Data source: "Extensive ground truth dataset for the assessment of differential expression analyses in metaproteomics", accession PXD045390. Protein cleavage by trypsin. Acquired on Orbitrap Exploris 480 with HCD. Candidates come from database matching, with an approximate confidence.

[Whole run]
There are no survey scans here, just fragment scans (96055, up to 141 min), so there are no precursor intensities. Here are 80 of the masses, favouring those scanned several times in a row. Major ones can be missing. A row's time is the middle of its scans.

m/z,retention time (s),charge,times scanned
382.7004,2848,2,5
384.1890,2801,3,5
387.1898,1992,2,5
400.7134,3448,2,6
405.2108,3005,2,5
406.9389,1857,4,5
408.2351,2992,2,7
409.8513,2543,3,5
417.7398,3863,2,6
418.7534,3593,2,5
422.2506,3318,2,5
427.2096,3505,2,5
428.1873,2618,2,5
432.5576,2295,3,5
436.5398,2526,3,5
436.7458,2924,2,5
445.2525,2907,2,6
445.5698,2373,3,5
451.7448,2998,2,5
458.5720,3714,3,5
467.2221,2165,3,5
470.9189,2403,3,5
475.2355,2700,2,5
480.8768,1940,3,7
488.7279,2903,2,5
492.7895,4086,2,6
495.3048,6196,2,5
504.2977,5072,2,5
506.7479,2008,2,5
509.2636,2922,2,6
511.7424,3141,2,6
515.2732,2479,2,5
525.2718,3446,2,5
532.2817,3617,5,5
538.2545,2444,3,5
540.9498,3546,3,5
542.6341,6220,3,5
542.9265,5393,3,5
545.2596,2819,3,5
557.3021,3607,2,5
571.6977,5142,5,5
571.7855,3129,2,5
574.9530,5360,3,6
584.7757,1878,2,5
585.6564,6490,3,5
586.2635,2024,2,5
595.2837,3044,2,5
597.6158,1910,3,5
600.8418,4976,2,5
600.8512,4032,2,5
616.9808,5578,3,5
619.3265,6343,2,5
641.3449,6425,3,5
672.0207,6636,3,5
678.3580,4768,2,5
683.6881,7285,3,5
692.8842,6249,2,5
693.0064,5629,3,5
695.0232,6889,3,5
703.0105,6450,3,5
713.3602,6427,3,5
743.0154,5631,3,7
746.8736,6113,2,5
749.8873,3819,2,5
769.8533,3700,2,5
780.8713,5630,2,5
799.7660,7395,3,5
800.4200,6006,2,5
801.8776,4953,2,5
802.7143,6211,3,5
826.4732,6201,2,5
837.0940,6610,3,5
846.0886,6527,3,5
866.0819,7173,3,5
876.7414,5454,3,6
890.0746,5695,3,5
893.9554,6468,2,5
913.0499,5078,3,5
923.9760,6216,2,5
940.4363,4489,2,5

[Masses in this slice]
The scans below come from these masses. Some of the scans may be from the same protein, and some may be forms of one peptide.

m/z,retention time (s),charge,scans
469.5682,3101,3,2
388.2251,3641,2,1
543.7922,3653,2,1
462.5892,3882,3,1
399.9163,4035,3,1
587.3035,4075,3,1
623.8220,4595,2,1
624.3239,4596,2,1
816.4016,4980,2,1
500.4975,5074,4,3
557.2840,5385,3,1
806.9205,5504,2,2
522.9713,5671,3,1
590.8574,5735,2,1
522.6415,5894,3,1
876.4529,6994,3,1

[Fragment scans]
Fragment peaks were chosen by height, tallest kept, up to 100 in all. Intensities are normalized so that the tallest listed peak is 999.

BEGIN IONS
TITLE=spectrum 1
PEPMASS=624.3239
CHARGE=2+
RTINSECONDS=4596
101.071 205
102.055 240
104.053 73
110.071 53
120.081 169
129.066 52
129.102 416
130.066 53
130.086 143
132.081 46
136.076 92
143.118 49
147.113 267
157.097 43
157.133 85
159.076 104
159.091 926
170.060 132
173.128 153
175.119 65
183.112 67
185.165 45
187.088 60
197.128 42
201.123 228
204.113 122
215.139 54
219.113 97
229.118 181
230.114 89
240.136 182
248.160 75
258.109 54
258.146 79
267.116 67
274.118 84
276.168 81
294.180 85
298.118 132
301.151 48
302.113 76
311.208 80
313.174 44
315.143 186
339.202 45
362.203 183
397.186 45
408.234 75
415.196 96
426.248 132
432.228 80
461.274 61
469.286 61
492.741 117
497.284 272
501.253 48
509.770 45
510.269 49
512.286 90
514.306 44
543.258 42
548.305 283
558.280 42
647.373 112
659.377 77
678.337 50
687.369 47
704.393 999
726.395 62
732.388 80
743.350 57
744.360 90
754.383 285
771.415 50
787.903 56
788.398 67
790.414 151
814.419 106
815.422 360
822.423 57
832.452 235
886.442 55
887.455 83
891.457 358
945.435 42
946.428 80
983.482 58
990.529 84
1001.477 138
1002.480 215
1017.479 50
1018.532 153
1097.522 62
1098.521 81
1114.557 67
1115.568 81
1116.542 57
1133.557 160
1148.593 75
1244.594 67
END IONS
Interpretation: IDWQGVSVNTK via the M+1 peak 99%
Assignments: 101.071 imm Q; 129.102 y1-H2O; 130.086 y1-NH3; 147.113 y1; 159.091 imm W; 201.123 a2; 229.118 b2; 248.160 y2; 301.151 internal SVN; 362.203 y3; 397.186 b3-H2O; 415.196 b3; 461.274 y4; 501.253 y9-NH3++; 509.770 y9++; 510.269 y9++ 13C; 543.258 b4; 548.305 y5; 558.280 y10-H2O++; 647.373 y6; 687.369 y7-NH3; 704.393 y7; 815.422 y8-NH3; 832.452 y8; 1018.532 y9; 1116.542 y10-NH3; 1133.557 y10

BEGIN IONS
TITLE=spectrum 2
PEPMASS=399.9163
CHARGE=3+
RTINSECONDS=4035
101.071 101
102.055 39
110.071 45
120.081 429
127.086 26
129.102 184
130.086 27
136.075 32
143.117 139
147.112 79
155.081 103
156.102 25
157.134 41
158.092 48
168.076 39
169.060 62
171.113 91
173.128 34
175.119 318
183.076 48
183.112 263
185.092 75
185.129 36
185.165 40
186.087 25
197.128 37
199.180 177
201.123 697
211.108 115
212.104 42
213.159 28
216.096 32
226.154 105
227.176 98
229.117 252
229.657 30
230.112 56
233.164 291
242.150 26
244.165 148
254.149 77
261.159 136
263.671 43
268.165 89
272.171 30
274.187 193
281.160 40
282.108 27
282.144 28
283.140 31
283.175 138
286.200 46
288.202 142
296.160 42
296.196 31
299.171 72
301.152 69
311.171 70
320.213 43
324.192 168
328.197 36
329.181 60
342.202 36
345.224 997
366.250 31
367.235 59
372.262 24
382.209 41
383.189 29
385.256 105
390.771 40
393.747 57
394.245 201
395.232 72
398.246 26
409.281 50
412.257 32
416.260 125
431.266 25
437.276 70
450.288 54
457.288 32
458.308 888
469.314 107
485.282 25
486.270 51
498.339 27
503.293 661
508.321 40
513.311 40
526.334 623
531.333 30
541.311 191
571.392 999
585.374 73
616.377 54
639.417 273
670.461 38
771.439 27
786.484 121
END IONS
Interpretation: QGIIFIGPKPK 99%
Assignments: 101.071 a1; 120.081 imm F; 129.102 y1-H2O; 130.086 y1-NH3; 147.112 y1; 158.092 a2; 168.076 b2-H2O; 169.060 b2-NH3; 186.087 b2; 226.154 y2-H2O; 244.165 y2; 263.671 y5++; 268.165 internal IGP; 281.160 b3-H2O; 282.144 b3-NH3; 283.175 internal GPK; 299.171 b3; 320.213 y6++; 372.262 y3; 393.747 y7++; 394.245 p-NH3+++; 395.232 b4-NH3; 412.257 b4; 431.266 internal GIIF; 450.288 y8++; 469.314 y4; 526.334 y5; 541.311 b5-H2O; 639.417 y6; 786.484 y7

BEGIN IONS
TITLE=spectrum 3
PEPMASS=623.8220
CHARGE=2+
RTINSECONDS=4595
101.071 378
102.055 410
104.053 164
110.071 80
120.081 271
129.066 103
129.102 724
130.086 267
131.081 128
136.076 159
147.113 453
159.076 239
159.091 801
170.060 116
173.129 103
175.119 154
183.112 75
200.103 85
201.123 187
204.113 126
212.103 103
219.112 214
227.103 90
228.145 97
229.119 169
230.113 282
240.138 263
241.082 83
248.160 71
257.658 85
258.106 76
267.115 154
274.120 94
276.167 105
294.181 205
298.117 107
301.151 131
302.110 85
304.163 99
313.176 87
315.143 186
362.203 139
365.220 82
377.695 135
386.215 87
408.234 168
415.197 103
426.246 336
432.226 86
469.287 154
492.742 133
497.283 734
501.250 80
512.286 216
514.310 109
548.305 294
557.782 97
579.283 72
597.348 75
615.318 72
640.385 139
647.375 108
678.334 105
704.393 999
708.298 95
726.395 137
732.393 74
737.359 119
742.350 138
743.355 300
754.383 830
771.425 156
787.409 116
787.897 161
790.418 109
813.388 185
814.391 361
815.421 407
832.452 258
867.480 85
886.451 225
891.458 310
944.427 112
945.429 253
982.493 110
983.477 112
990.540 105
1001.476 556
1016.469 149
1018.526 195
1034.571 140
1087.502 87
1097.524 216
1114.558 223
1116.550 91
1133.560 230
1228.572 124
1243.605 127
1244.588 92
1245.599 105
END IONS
Interpretation: IDWQGVSVNTK 99%
Assignments: 101.071 imm Q; 129.102 y1-H2O; 130.086 y1-NH3; 147.113 y1; 159.091 imm W; 201.123 a2; 229.119 b2; 248.160 y2; 301.151 internal SVN; 362.203 y3; 415.197 b3; 501.250 y9-NH3++; 548.305 y5; 615.318 p-NH3++; 647.375 y6; 704.393 y7; 815.421 y8-NH3; 832.452 y8; 1018.526 y9; 1133.560 y10
Further peaks fit a co-eluting peptide: RAPTAQELDDMKFAFK [z=3] - 228.145 b2; 294.181 y2; 365.220 y3; 426.246 b4; 497.283 b5; 512.286 y4; 640.385 y5; 754.383 b7; 771.425 y6; 886.451 y7; 982.493 b9; 1001.476 y8; 1097.524 b10; 1114.558 y9; 1243.605 y10

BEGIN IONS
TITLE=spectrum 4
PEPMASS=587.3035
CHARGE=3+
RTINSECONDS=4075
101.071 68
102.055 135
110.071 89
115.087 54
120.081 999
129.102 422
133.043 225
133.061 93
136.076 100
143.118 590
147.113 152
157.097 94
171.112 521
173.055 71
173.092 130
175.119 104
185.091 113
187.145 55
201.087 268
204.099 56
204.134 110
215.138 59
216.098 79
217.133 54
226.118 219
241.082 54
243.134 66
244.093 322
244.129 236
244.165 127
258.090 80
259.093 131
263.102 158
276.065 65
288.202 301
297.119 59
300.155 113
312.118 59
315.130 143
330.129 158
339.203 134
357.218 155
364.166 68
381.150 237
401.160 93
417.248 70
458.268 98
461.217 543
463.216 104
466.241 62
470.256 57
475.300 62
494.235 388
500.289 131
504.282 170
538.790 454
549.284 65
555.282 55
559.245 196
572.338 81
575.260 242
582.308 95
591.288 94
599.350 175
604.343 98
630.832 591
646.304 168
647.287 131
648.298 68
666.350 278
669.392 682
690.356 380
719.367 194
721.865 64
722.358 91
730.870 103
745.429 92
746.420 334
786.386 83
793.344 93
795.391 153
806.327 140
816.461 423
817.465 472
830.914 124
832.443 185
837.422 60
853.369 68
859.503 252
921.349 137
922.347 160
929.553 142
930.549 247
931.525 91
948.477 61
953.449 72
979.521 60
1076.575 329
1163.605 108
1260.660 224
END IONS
Interpretation: VAEEAPSPFLDEATRK 99%
Assignments: 102.055 imm E; 120.081 imm F; 129.102 y1-H2O; 143.118 a2; 147.113 y1; 171.112 b2; 300.155 b3; 312.118 internal AEE-H2O; 330.129 internal AEE; 458.268 y4-NH3; 475.300 y4; 538.790 y9++; 582.308 y10++; 604.343 y5; 630.832 y11++; 666.350 y12++; 719.367 y6; 721.865 y13-H2O++; 722.358 y13-NH3++; 730.870 y13++; 786.386 y14-H2O++; 795.391 y14++; 830.914 y15++; 832.443 y7; 979.521 y8; 1076.575 y9; 1163.605 y10; 1260.660 y11
Further peaks fit a co-eluting peptide: NEHLPVFDC(+57.02)ANPC(+57.02)GK [z=3] - 204.134 y2; 244.093 b2; 364.166 y3; 381.150 b3; 461.217 y4; 494.235 b4; 575.260 y5; 591.288 b5; 690.356 b6; 806.327 y7; 837.422 b7; 921.349 y8

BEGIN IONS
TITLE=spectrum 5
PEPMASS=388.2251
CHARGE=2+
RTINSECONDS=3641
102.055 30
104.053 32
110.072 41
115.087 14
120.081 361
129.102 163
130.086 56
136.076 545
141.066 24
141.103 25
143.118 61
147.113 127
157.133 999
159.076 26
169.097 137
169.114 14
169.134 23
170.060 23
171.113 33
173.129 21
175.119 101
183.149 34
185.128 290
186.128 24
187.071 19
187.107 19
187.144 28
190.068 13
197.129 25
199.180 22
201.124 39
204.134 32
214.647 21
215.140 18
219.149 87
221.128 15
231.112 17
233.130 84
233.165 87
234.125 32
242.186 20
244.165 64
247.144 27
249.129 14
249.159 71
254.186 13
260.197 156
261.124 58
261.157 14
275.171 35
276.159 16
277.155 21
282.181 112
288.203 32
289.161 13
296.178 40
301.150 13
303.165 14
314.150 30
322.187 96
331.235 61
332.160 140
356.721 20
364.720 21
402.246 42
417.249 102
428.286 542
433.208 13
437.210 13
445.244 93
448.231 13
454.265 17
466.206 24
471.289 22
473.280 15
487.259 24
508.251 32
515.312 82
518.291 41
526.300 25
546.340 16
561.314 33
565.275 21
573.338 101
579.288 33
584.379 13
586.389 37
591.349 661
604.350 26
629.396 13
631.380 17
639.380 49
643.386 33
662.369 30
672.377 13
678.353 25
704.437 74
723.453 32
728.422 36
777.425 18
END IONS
Interpretation: no reliable match
Several fragments fit a peptide of similar m/z: IGGDVHVLVAGK [z=3] - 147.113 y1; 171.113 b2; 204.134 y2; 275.171 y3; 579.288 b6; 586.389 y6; 678.353 b7; 723.453 y7

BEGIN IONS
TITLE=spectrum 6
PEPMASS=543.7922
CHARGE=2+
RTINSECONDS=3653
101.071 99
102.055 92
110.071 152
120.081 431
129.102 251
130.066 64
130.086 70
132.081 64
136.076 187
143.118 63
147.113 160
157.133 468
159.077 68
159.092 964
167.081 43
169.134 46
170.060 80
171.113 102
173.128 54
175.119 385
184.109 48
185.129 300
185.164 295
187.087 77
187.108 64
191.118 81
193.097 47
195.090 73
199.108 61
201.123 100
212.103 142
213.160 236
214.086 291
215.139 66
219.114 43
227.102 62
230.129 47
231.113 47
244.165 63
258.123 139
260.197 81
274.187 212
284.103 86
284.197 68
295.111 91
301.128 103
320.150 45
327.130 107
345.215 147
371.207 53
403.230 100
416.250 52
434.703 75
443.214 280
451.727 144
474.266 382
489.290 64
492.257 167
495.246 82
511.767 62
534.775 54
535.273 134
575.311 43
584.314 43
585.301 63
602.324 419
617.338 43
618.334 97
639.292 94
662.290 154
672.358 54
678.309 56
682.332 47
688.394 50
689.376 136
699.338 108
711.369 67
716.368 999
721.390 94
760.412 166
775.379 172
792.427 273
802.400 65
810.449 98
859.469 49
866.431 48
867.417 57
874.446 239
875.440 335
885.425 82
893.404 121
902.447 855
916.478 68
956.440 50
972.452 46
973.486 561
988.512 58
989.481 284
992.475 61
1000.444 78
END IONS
Interpretation: IAWNQAEVR 90%
Assignments: 101.071 imm Q; 102.055 imm E; 157.133 a2; 159.092 imm W; 175.119 y1; 185.129 b2; 230.129 internal AW-CO; 258.123 internal AW; 274.187 y2; 301.128 internal WN; 371.207 b3; 403.230 y3; 443.214 y7-NH3++; 451.727 y7++; 474.266 y4; 535.273 p-NH3++; 584.314 y5-H2O; 585.301 y5-NH3; 602.324 y5; 699.338 y6-NH3; 716.368 y6; 885.425 y7-NH3; 902.447 y7; 973.486 y8
Further peaks fit a co-eluting peptide: HGPSIM(+15.99)VGGTEESWK [z=3] - 147.113 y1; 195.090 b2; 492.257 b5; 639.292 b6; 678.309 y5; 893.404 y8

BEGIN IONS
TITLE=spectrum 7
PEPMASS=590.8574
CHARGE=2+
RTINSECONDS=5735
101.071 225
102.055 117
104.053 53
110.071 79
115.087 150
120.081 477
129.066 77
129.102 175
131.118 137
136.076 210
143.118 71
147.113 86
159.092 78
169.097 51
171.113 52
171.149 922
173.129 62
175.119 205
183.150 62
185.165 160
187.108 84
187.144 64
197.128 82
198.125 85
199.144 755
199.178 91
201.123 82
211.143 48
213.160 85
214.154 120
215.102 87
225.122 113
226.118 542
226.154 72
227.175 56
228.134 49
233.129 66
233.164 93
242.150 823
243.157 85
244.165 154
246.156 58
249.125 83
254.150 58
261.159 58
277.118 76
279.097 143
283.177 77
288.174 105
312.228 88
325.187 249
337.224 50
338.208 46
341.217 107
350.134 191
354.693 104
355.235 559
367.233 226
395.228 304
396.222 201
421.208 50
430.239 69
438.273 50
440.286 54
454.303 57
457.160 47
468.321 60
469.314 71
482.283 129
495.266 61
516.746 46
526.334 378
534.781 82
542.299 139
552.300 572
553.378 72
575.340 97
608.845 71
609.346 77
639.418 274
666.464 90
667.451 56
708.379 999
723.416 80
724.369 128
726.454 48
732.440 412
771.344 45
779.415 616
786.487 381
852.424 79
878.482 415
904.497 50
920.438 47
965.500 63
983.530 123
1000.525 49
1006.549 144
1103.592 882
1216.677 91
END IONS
Relative to scan 2, the neutral mass is about 17.03 Da lighter. Shared peaks include that scan's y1, y2, y4, y5, y6 and y7. Moved by the same mass: scan 2's b4 to 395.228.
Interpretation: (-17.03)-QGIIFIGPKPK 98%
Assignments: 101.071 imm Q; 120.081 imm F; 129.102 y1-H2O; 147.113 y1; 226.154 y2-H2O; 244.165 y2; 254.150 a3; 355.235 y3-NH3; 367.233 a4; 395.228 b4; 469.314 y4; 526.334 y5; 542.299 b5; 639.418 y6; 786.487 y7
Further peaks fit a co-eluting peptide: VVIQLLPQVAPEHVAR [z=3] - 175.119 y1; 199.144 b2; 246.156 y2; 312.228 b3; 440.286 b4; 482.283 y4; 708.379 y6; 779.415 y7; 878.482 y8; 1006.549 y9; 1103.592 y10; 1216.677 y11

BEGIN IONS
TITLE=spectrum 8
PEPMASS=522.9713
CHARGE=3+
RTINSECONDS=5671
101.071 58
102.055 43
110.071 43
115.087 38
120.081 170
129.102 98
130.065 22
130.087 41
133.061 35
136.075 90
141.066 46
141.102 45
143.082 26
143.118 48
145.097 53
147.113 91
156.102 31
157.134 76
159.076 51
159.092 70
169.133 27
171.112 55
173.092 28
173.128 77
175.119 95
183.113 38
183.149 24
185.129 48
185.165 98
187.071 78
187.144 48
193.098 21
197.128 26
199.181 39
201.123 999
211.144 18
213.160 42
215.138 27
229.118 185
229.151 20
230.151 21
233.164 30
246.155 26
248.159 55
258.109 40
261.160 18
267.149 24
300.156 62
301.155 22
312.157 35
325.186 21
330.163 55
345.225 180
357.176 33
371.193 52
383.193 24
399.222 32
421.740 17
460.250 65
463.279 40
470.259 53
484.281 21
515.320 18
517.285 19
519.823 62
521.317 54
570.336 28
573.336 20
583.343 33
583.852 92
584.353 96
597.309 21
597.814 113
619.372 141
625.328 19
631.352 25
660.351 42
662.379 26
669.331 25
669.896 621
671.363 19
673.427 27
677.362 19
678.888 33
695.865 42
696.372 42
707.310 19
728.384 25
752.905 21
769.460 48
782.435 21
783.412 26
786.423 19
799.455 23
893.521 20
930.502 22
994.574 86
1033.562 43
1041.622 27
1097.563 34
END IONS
Interpretation: DITAQIRPVLN(+0.98)GLR 99%
Assignments: 101.071 imm Q; 143.118 internal GL-CO; 145.097 internal TA-CO; 169.133 internal PV-CO; 171.112 internal GL; 173.092 internal TA; 175.119 y1; 185.165 internal VL-CO; 187.144 internal IT-CO; 197.128 internal PV; 201.123 a2; 213.160 internal VL; 215.138 internal IT; 229.118 b2; 312.157 b3-H2O; 330.163 b3; 345.225 y3; 383.193 b4-H2O; 399.222 internal LN(+0.98)GL; 460.250 y4; 463.279 y8++; 517.285 p-NH3+++; 519.823 y9++; 573.336 y5; 583.852 y10++; 584.353 y10++ 13C; 619.372 y11++; 625.328 b6-NH3; 631.352 b12-H2O++; 669.896 y12++; 769.460 y7; 994.574 b9

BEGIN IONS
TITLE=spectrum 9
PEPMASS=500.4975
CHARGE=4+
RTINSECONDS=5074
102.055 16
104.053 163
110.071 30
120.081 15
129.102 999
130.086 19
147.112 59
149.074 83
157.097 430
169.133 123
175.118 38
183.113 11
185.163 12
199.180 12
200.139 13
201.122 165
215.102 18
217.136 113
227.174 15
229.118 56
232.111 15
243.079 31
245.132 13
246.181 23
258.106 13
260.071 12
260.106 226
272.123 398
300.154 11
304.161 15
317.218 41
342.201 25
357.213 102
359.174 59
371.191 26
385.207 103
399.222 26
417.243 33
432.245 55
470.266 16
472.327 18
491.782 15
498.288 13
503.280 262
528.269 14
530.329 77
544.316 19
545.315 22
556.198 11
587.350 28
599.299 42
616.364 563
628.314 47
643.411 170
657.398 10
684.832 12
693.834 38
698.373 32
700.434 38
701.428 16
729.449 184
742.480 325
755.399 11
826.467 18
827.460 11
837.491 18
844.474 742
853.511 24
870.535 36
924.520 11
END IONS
Interpretation: not identified
Several fragments fit a peptide of similar m/z: GVDILADAVK [z=2] - 147.112 y1; 157.097 b2; 246.181 y2; 272.123 b3; 317.218 y3; 385.207 b4; 432.245 y4; 503.280 y5; 616.364 y6; 729.449 y7; 844.474 y8

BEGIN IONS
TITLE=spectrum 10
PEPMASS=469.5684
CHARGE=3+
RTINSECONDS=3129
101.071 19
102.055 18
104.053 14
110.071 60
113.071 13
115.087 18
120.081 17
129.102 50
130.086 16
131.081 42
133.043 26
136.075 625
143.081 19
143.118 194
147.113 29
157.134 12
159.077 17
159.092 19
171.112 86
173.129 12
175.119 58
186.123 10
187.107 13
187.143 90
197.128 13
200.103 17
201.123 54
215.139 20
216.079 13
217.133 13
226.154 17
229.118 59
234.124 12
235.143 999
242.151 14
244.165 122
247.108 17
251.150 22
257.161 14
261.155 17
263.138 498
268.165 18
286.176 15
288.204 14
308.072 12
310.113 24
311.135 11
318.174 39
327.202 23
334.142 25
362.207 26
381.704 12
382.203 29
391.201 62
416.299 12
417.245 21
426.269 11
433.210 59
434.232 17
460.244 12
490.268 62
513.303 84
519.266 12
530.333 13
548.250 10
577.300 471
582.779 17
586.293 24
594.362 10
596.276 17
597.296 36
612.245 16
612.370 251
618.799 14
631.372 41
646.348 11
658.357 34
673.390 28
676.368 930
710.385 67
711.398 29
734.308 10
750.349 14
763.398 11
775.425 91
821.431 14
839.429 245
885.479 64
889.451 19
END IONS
Interpretation: none found

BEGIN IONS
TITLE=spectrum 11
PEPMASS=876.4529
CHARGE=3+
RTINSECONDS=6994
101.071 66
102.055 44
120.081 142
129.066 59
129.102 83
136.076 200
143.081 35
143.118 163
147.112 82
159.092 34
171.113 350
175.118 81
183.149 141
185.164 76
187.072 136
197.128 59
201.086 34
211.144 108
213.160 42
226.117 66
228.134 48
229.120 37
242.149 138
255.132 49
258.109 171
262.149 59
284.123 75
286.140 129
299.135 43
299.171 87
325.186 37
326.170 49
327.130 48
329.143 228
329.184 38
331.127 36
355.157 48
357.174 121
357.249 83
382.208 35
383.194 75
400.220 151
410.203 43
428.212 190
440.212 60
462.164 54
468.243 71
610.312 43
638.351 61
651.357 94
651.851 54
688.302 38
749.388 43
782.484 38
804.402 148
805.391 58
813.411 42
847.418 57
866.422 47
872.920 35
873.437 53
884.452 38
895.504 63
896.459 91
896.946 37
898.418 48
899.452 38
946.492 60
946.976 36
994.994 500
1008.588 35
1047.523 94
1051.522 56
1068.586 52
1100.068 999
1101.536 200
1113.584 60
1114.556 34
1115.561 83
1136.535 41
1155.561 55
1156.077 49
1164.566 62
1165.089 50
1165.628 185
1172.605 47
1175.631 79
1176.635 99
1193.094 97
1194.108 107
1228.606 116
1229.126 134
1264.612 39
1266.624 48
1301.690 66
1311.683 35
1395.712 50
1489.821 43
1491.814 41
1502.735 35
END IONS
Interpretation: VAAGEPLPFAQEDIRLDGWAVESR via the M+1 peak 90%
Assignments: 101.071 imm Q; 102.055 imm E; 120.081 imm F; 129.066 internal AG; 143.081 internal AA; 143.118 a2; 159.092 imm W; 171.113 b2; 175.118 y1; 183.149 internal PL-CO; 187.072 internal GE; 211.144 internal PL; 242.149 b3; 258.109 internal QE; 262.149 y2; 284.123 internal GEP; 286.140 internal LDG; 299.171 b4; 329.143 internal AQE; 355.157 internal AGEP; 400.220 a5; 410.203 b5-H2O; 428.212 b5; 638.351 b7; 651.357 y11++; 804.402 y7; 872.920 y15++; 994.994 y17++; 1051.522 y18++; 1100.068 y19++; 1155.561 y20-H2O++; 1156.077 y20-NH3++; 1164.566 y20++; 1193.094 y21++; 1228.606 y22++; 1301.690 y11

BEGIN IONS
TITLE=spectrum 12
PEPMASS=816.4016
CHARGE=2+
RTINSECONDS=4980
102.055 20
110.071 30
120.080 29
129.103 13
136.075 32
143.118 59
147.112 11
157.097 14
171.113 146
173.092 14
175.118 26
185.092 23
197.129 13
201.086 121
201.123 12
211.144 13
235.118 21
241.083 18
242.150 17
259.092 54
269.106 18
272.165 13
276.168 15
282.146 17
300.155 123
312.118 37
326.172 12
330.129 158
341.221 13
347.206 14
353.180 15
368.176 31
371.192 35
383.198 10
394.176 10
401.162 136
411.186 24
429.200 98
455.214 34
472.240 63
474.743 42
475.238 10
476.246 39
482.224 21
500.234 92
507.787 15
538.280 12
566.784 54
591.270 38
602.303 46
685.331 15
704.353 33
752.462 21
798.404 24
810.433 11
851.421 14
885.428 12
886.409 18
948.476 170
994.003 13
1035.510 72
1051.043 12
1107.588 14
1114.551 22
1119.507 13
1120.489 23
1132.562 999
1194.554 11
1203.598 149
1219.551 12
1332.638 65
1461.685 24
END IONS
Relative to scan 4, this peptide measures about 128.10 Da lighter. The peaks in common include scan 4's b2 and b3. Moved by the same mass: scan 4's y4 to 347.206 (y3 here), y5 to 476.246 (y4 here), y6 to 591.270 (y5 here), y7 to 704.353 (y6 here), y8 to 851.421 (y7 here).
Interpretation: VAEEAPSPFLDEATR 99%
Assignments: 102.055 imm E; 120.080 imm F; 143.118 a2; 157.097 internal PS-CO; 171.113 b2; 173.092 internal AT; 175.118 y1; 185.092 internal PS; 201.086 internal AE; 241.083 internal EE-H2O; 259.092 internal EE; 276.168 y2; 282.146 b3-H2O; 300.155 b3; 312.118 internal AEE-H2O; 330.129 internal AEE; 347.206 y3; 353.180 internal APSP; 411.186 b4-H2O; 429.200 b4; 472.240 a5; 474.743 y8++; 476.246 y4; 482.224 b5-H2O; 500.234 b5; 566.784 y10++; 591.270 y5; 602.303 y11++; 704.353 y6; 851.421 y7; 948.476 y8; 1035.510 y9; 1114.551 y10-H2O; 1132.562 y10; 1203.598 y11; 1332.638 y12; 1461.685 y13

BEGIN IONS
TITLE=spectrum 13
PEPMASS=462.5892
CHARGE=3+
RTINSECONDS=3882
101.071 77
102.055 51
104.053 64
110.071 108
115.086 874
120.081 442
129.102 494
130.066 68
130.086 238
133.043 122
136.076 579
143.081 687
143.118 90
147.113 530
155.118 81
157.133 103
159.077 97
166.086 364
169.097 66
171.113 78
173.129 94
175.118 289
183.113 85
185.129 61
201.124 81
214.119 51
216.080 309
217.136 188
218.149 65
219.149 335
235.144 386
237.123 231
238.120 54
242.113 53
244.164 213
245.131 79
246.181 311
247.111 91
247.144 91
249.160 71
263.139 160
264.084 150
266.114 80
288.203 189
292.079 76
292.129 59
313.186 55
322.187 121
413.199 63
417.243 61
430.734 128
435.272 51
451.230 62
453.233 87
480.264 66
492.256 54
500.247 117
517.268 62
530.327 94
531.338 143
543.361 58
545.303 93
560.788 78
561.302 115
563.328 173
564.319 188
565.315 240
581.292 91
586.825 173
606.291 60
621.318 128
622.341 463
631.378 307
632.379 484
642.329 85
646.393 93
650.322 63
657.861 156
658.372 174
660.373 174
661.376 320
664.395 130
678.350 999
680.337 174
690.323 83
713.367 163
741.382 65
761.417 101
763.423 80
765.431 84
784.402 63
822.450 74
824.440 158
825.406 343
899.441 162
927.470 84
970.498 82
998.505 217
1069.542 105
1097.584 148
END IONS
Interpretation: not identified

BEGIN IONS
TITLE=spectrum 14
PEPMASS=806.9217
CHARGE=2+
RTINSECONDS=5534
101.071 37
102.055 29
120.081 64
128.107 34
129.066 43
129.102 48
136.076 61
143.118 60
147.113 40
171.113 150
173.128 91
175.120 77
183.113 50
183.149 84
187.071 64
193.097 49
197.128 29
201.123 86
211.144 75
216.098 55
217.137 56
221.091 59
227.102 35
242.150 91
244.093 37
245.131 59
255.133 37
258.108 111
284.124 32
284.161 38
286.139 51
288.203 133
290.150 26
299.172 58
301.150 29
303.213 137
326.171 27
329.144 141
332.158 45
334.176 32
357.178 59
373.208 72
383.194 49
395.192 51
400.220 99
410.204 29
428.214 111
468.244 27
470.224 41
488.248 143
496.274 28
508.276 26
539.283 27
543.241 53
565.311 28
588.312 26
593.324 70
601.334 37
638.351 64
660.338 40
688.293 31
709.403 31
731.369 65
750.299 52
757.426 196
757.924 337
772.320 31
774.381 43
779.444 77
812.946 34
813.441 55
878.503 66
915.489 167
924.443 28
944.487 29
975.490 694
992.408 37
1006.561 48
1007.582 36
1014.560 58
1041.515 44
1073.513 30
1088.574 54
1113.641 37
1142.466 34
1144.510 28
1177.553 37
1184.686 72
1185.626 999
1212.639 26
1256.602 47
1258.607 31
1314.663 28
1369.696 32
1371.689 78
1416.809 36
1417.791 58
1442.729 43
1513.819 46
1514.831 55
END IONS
Interpretation: VAAGEPLPFAQEDIR 99%
Assignments: 101.071 imm Q; 102.055 imm E; 120.081 imm F; 129.066 internal AG; 143.118 a2; 171.113 b2; 175.120 y1; 183.149 internal PL-CO; 187.071 internal GE; 211.144 internal PL; 227.102 internal EP; 242.150 b3; 245.131 internal PF; 258.108 internal QE; 284.124 internal GEP; 288.203 y2; 299.172 b4; 329.144 internal AQE; 400.220 a5; 410.204 b5-H2O; 428.214 b5; 488.248 y8++; 638.351 b7; 688.293 internal PFAQED; 731.369 y6; 975.490 y8; 1088.574 y9; 1185.626 y10; 1314.663 y11; 1371.689 y12; 1442.729 y13

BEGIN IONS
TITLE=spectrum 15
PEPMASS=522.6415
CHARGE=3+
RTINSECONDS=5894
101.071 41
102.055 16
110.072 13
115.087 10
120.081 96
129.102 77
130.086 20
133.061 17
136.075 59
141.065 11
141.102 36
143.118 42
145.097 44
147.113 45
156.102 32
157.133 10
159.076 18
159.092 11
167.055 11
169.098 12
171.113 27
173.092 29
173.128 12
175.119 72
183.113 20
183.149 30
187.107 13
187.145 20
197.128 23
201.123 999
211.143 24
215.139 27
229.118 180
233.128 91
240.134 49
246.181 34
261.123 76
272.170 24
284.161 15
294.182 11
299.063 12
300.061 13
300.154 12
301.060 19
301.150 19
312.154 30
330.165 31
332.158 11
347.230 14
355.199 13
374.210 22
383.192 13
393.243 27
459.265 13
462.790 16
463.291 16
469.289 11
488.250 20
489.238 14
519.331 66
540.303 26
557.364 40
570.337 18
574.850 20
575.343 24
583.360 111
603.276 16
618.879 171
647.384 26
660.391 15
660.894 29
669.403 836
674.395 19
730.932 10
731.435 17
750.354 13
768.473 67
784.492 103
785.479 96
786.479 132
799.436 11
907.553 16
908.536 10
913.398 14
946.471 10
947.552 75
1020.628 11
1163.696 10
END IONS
Relative to scan 8, the neutral mass is about 0.99 Da lighter. Shared peaks include that scan's b2, b3 and y1. Shifted by that mass, divided by the ion's charge: that scan's y4 to 459.265, y7 to 768.473, y8++ to 462.790, y9++ to 519.331, y10++ to 583.360.
Interpretation: DITAQIRPVLNGLR 99%
Assignments: 101.071 imm Q; 143.118 internal GL-CO; 145.097 internal TA-CO; 171.113 internal GL; 173.092 internal TA; 175.119 y1; 187.145 internal IT-CO; 197.128 internal PV; 201.123 a2; 215.139 internal IT; 229.118 b2; 301.150 internal TAQ; 312.154 b3-H2O; 330.165 b3; 383.192 b4-H2O; 459.265 y4; 462.790 y8++; 463.291 y8++ 13C; 469.289 internal AQIR; 519.331 y9++; 574.850 y10-NH3++; 583.360 y10++; 618.879 y11++; 660.391 y12-H2O++; 660.894 y12-NH3++; 669.403 y12++; 768.473 y7; 907.553 y8-NH3; 1020.628 y9-NH3

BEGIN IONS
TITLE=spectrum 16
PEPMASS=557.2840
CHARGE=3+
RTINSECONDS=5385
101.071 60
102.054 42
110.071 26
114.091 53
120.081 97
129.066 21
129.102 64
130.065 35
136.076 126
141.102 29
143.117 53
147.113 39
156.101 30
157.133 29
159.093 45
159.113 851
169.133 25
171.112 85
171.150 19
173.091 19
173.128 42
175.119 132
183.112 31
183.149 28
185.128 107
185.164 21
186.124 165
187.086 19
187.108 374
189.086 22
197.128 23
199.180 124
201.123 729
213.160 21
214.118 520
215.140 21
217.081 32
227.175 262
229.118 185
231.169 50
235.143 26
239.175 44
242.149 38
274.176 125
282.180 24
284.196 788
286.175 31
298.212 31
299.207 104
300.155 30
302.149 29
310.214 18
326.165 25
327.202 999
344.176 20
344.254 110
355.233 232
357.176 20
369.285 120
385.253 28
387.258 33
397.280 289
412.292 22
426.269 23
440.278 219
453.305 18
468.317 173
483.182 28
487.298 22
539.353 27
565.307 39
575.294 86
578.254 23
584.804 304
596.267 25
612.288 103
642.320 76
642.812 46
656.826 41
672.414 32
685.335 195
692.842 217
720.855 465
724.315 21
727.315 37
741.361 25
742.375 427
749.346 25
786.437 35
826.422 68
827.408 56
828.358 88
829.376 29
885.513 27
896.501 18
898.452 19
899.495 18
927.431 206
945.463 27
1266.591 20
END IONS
Interpretation: SVVTDWRPGDPVWR 80%
Assignments: 159.093 imm W; 159.113 a2; 175.119 y1; 187.108 b2; 286.175 b3; 344.176 y2-NH3; 584.804 y9++; 642.320 y10++; 692.842 y11++; 742.375 y12++; 826.422 y7; 827.408 b7-NH3; 1266.591 y10-NH3

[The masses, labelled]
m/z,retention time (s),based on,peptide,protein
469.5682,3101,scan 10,unknown,-
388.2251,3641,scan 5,unknown,-
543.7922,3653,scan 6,IAWNQAEVR,pccA
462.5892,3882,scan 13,unknown,-
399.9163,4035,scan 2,QGIIFIGPKPK,pccA
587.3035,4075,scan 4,VAEEAPSPFLDEATRK,pccA
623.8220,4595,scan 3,IDWQGVSVNTK,pccA
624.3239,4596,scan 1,IDWQGVSVNTK via the M+1 peak,pccA
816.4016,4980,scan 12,VAEEAPSPFLDEATR,pccA
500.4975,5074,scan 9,unknown,-
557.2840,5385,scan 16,SVVTDWRPGDPVWR (uncertain),"pccA, if the peptide is right"
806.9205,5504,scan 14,VAAGEPLPFAQEDIR,pccA
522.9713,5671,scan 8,DITAQIRPVLN(+0.98)GLR,pccA
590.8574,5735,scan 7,(-17.03)-QGIIFIGPKPK,pccA
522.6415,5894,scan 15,DITAQIRPVLNGLR,pccA
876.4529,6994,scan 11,VAAGEPLPFAQEDIRLDGWAVESR via the M+1 peak,pccA

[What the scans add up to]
- Scans 1, 2, 3, 4, 6, 7, 8, 11, 12, 14 and 15: 8 peptides of propionyl-CoA carboxylase (pccA, Q1MG77, Rhizobium johnstonii). These scans cover residues 98-108, 170-178, 238-253, 315-338 and 558-582 of its 673 residues. Scan 16 may belong here too.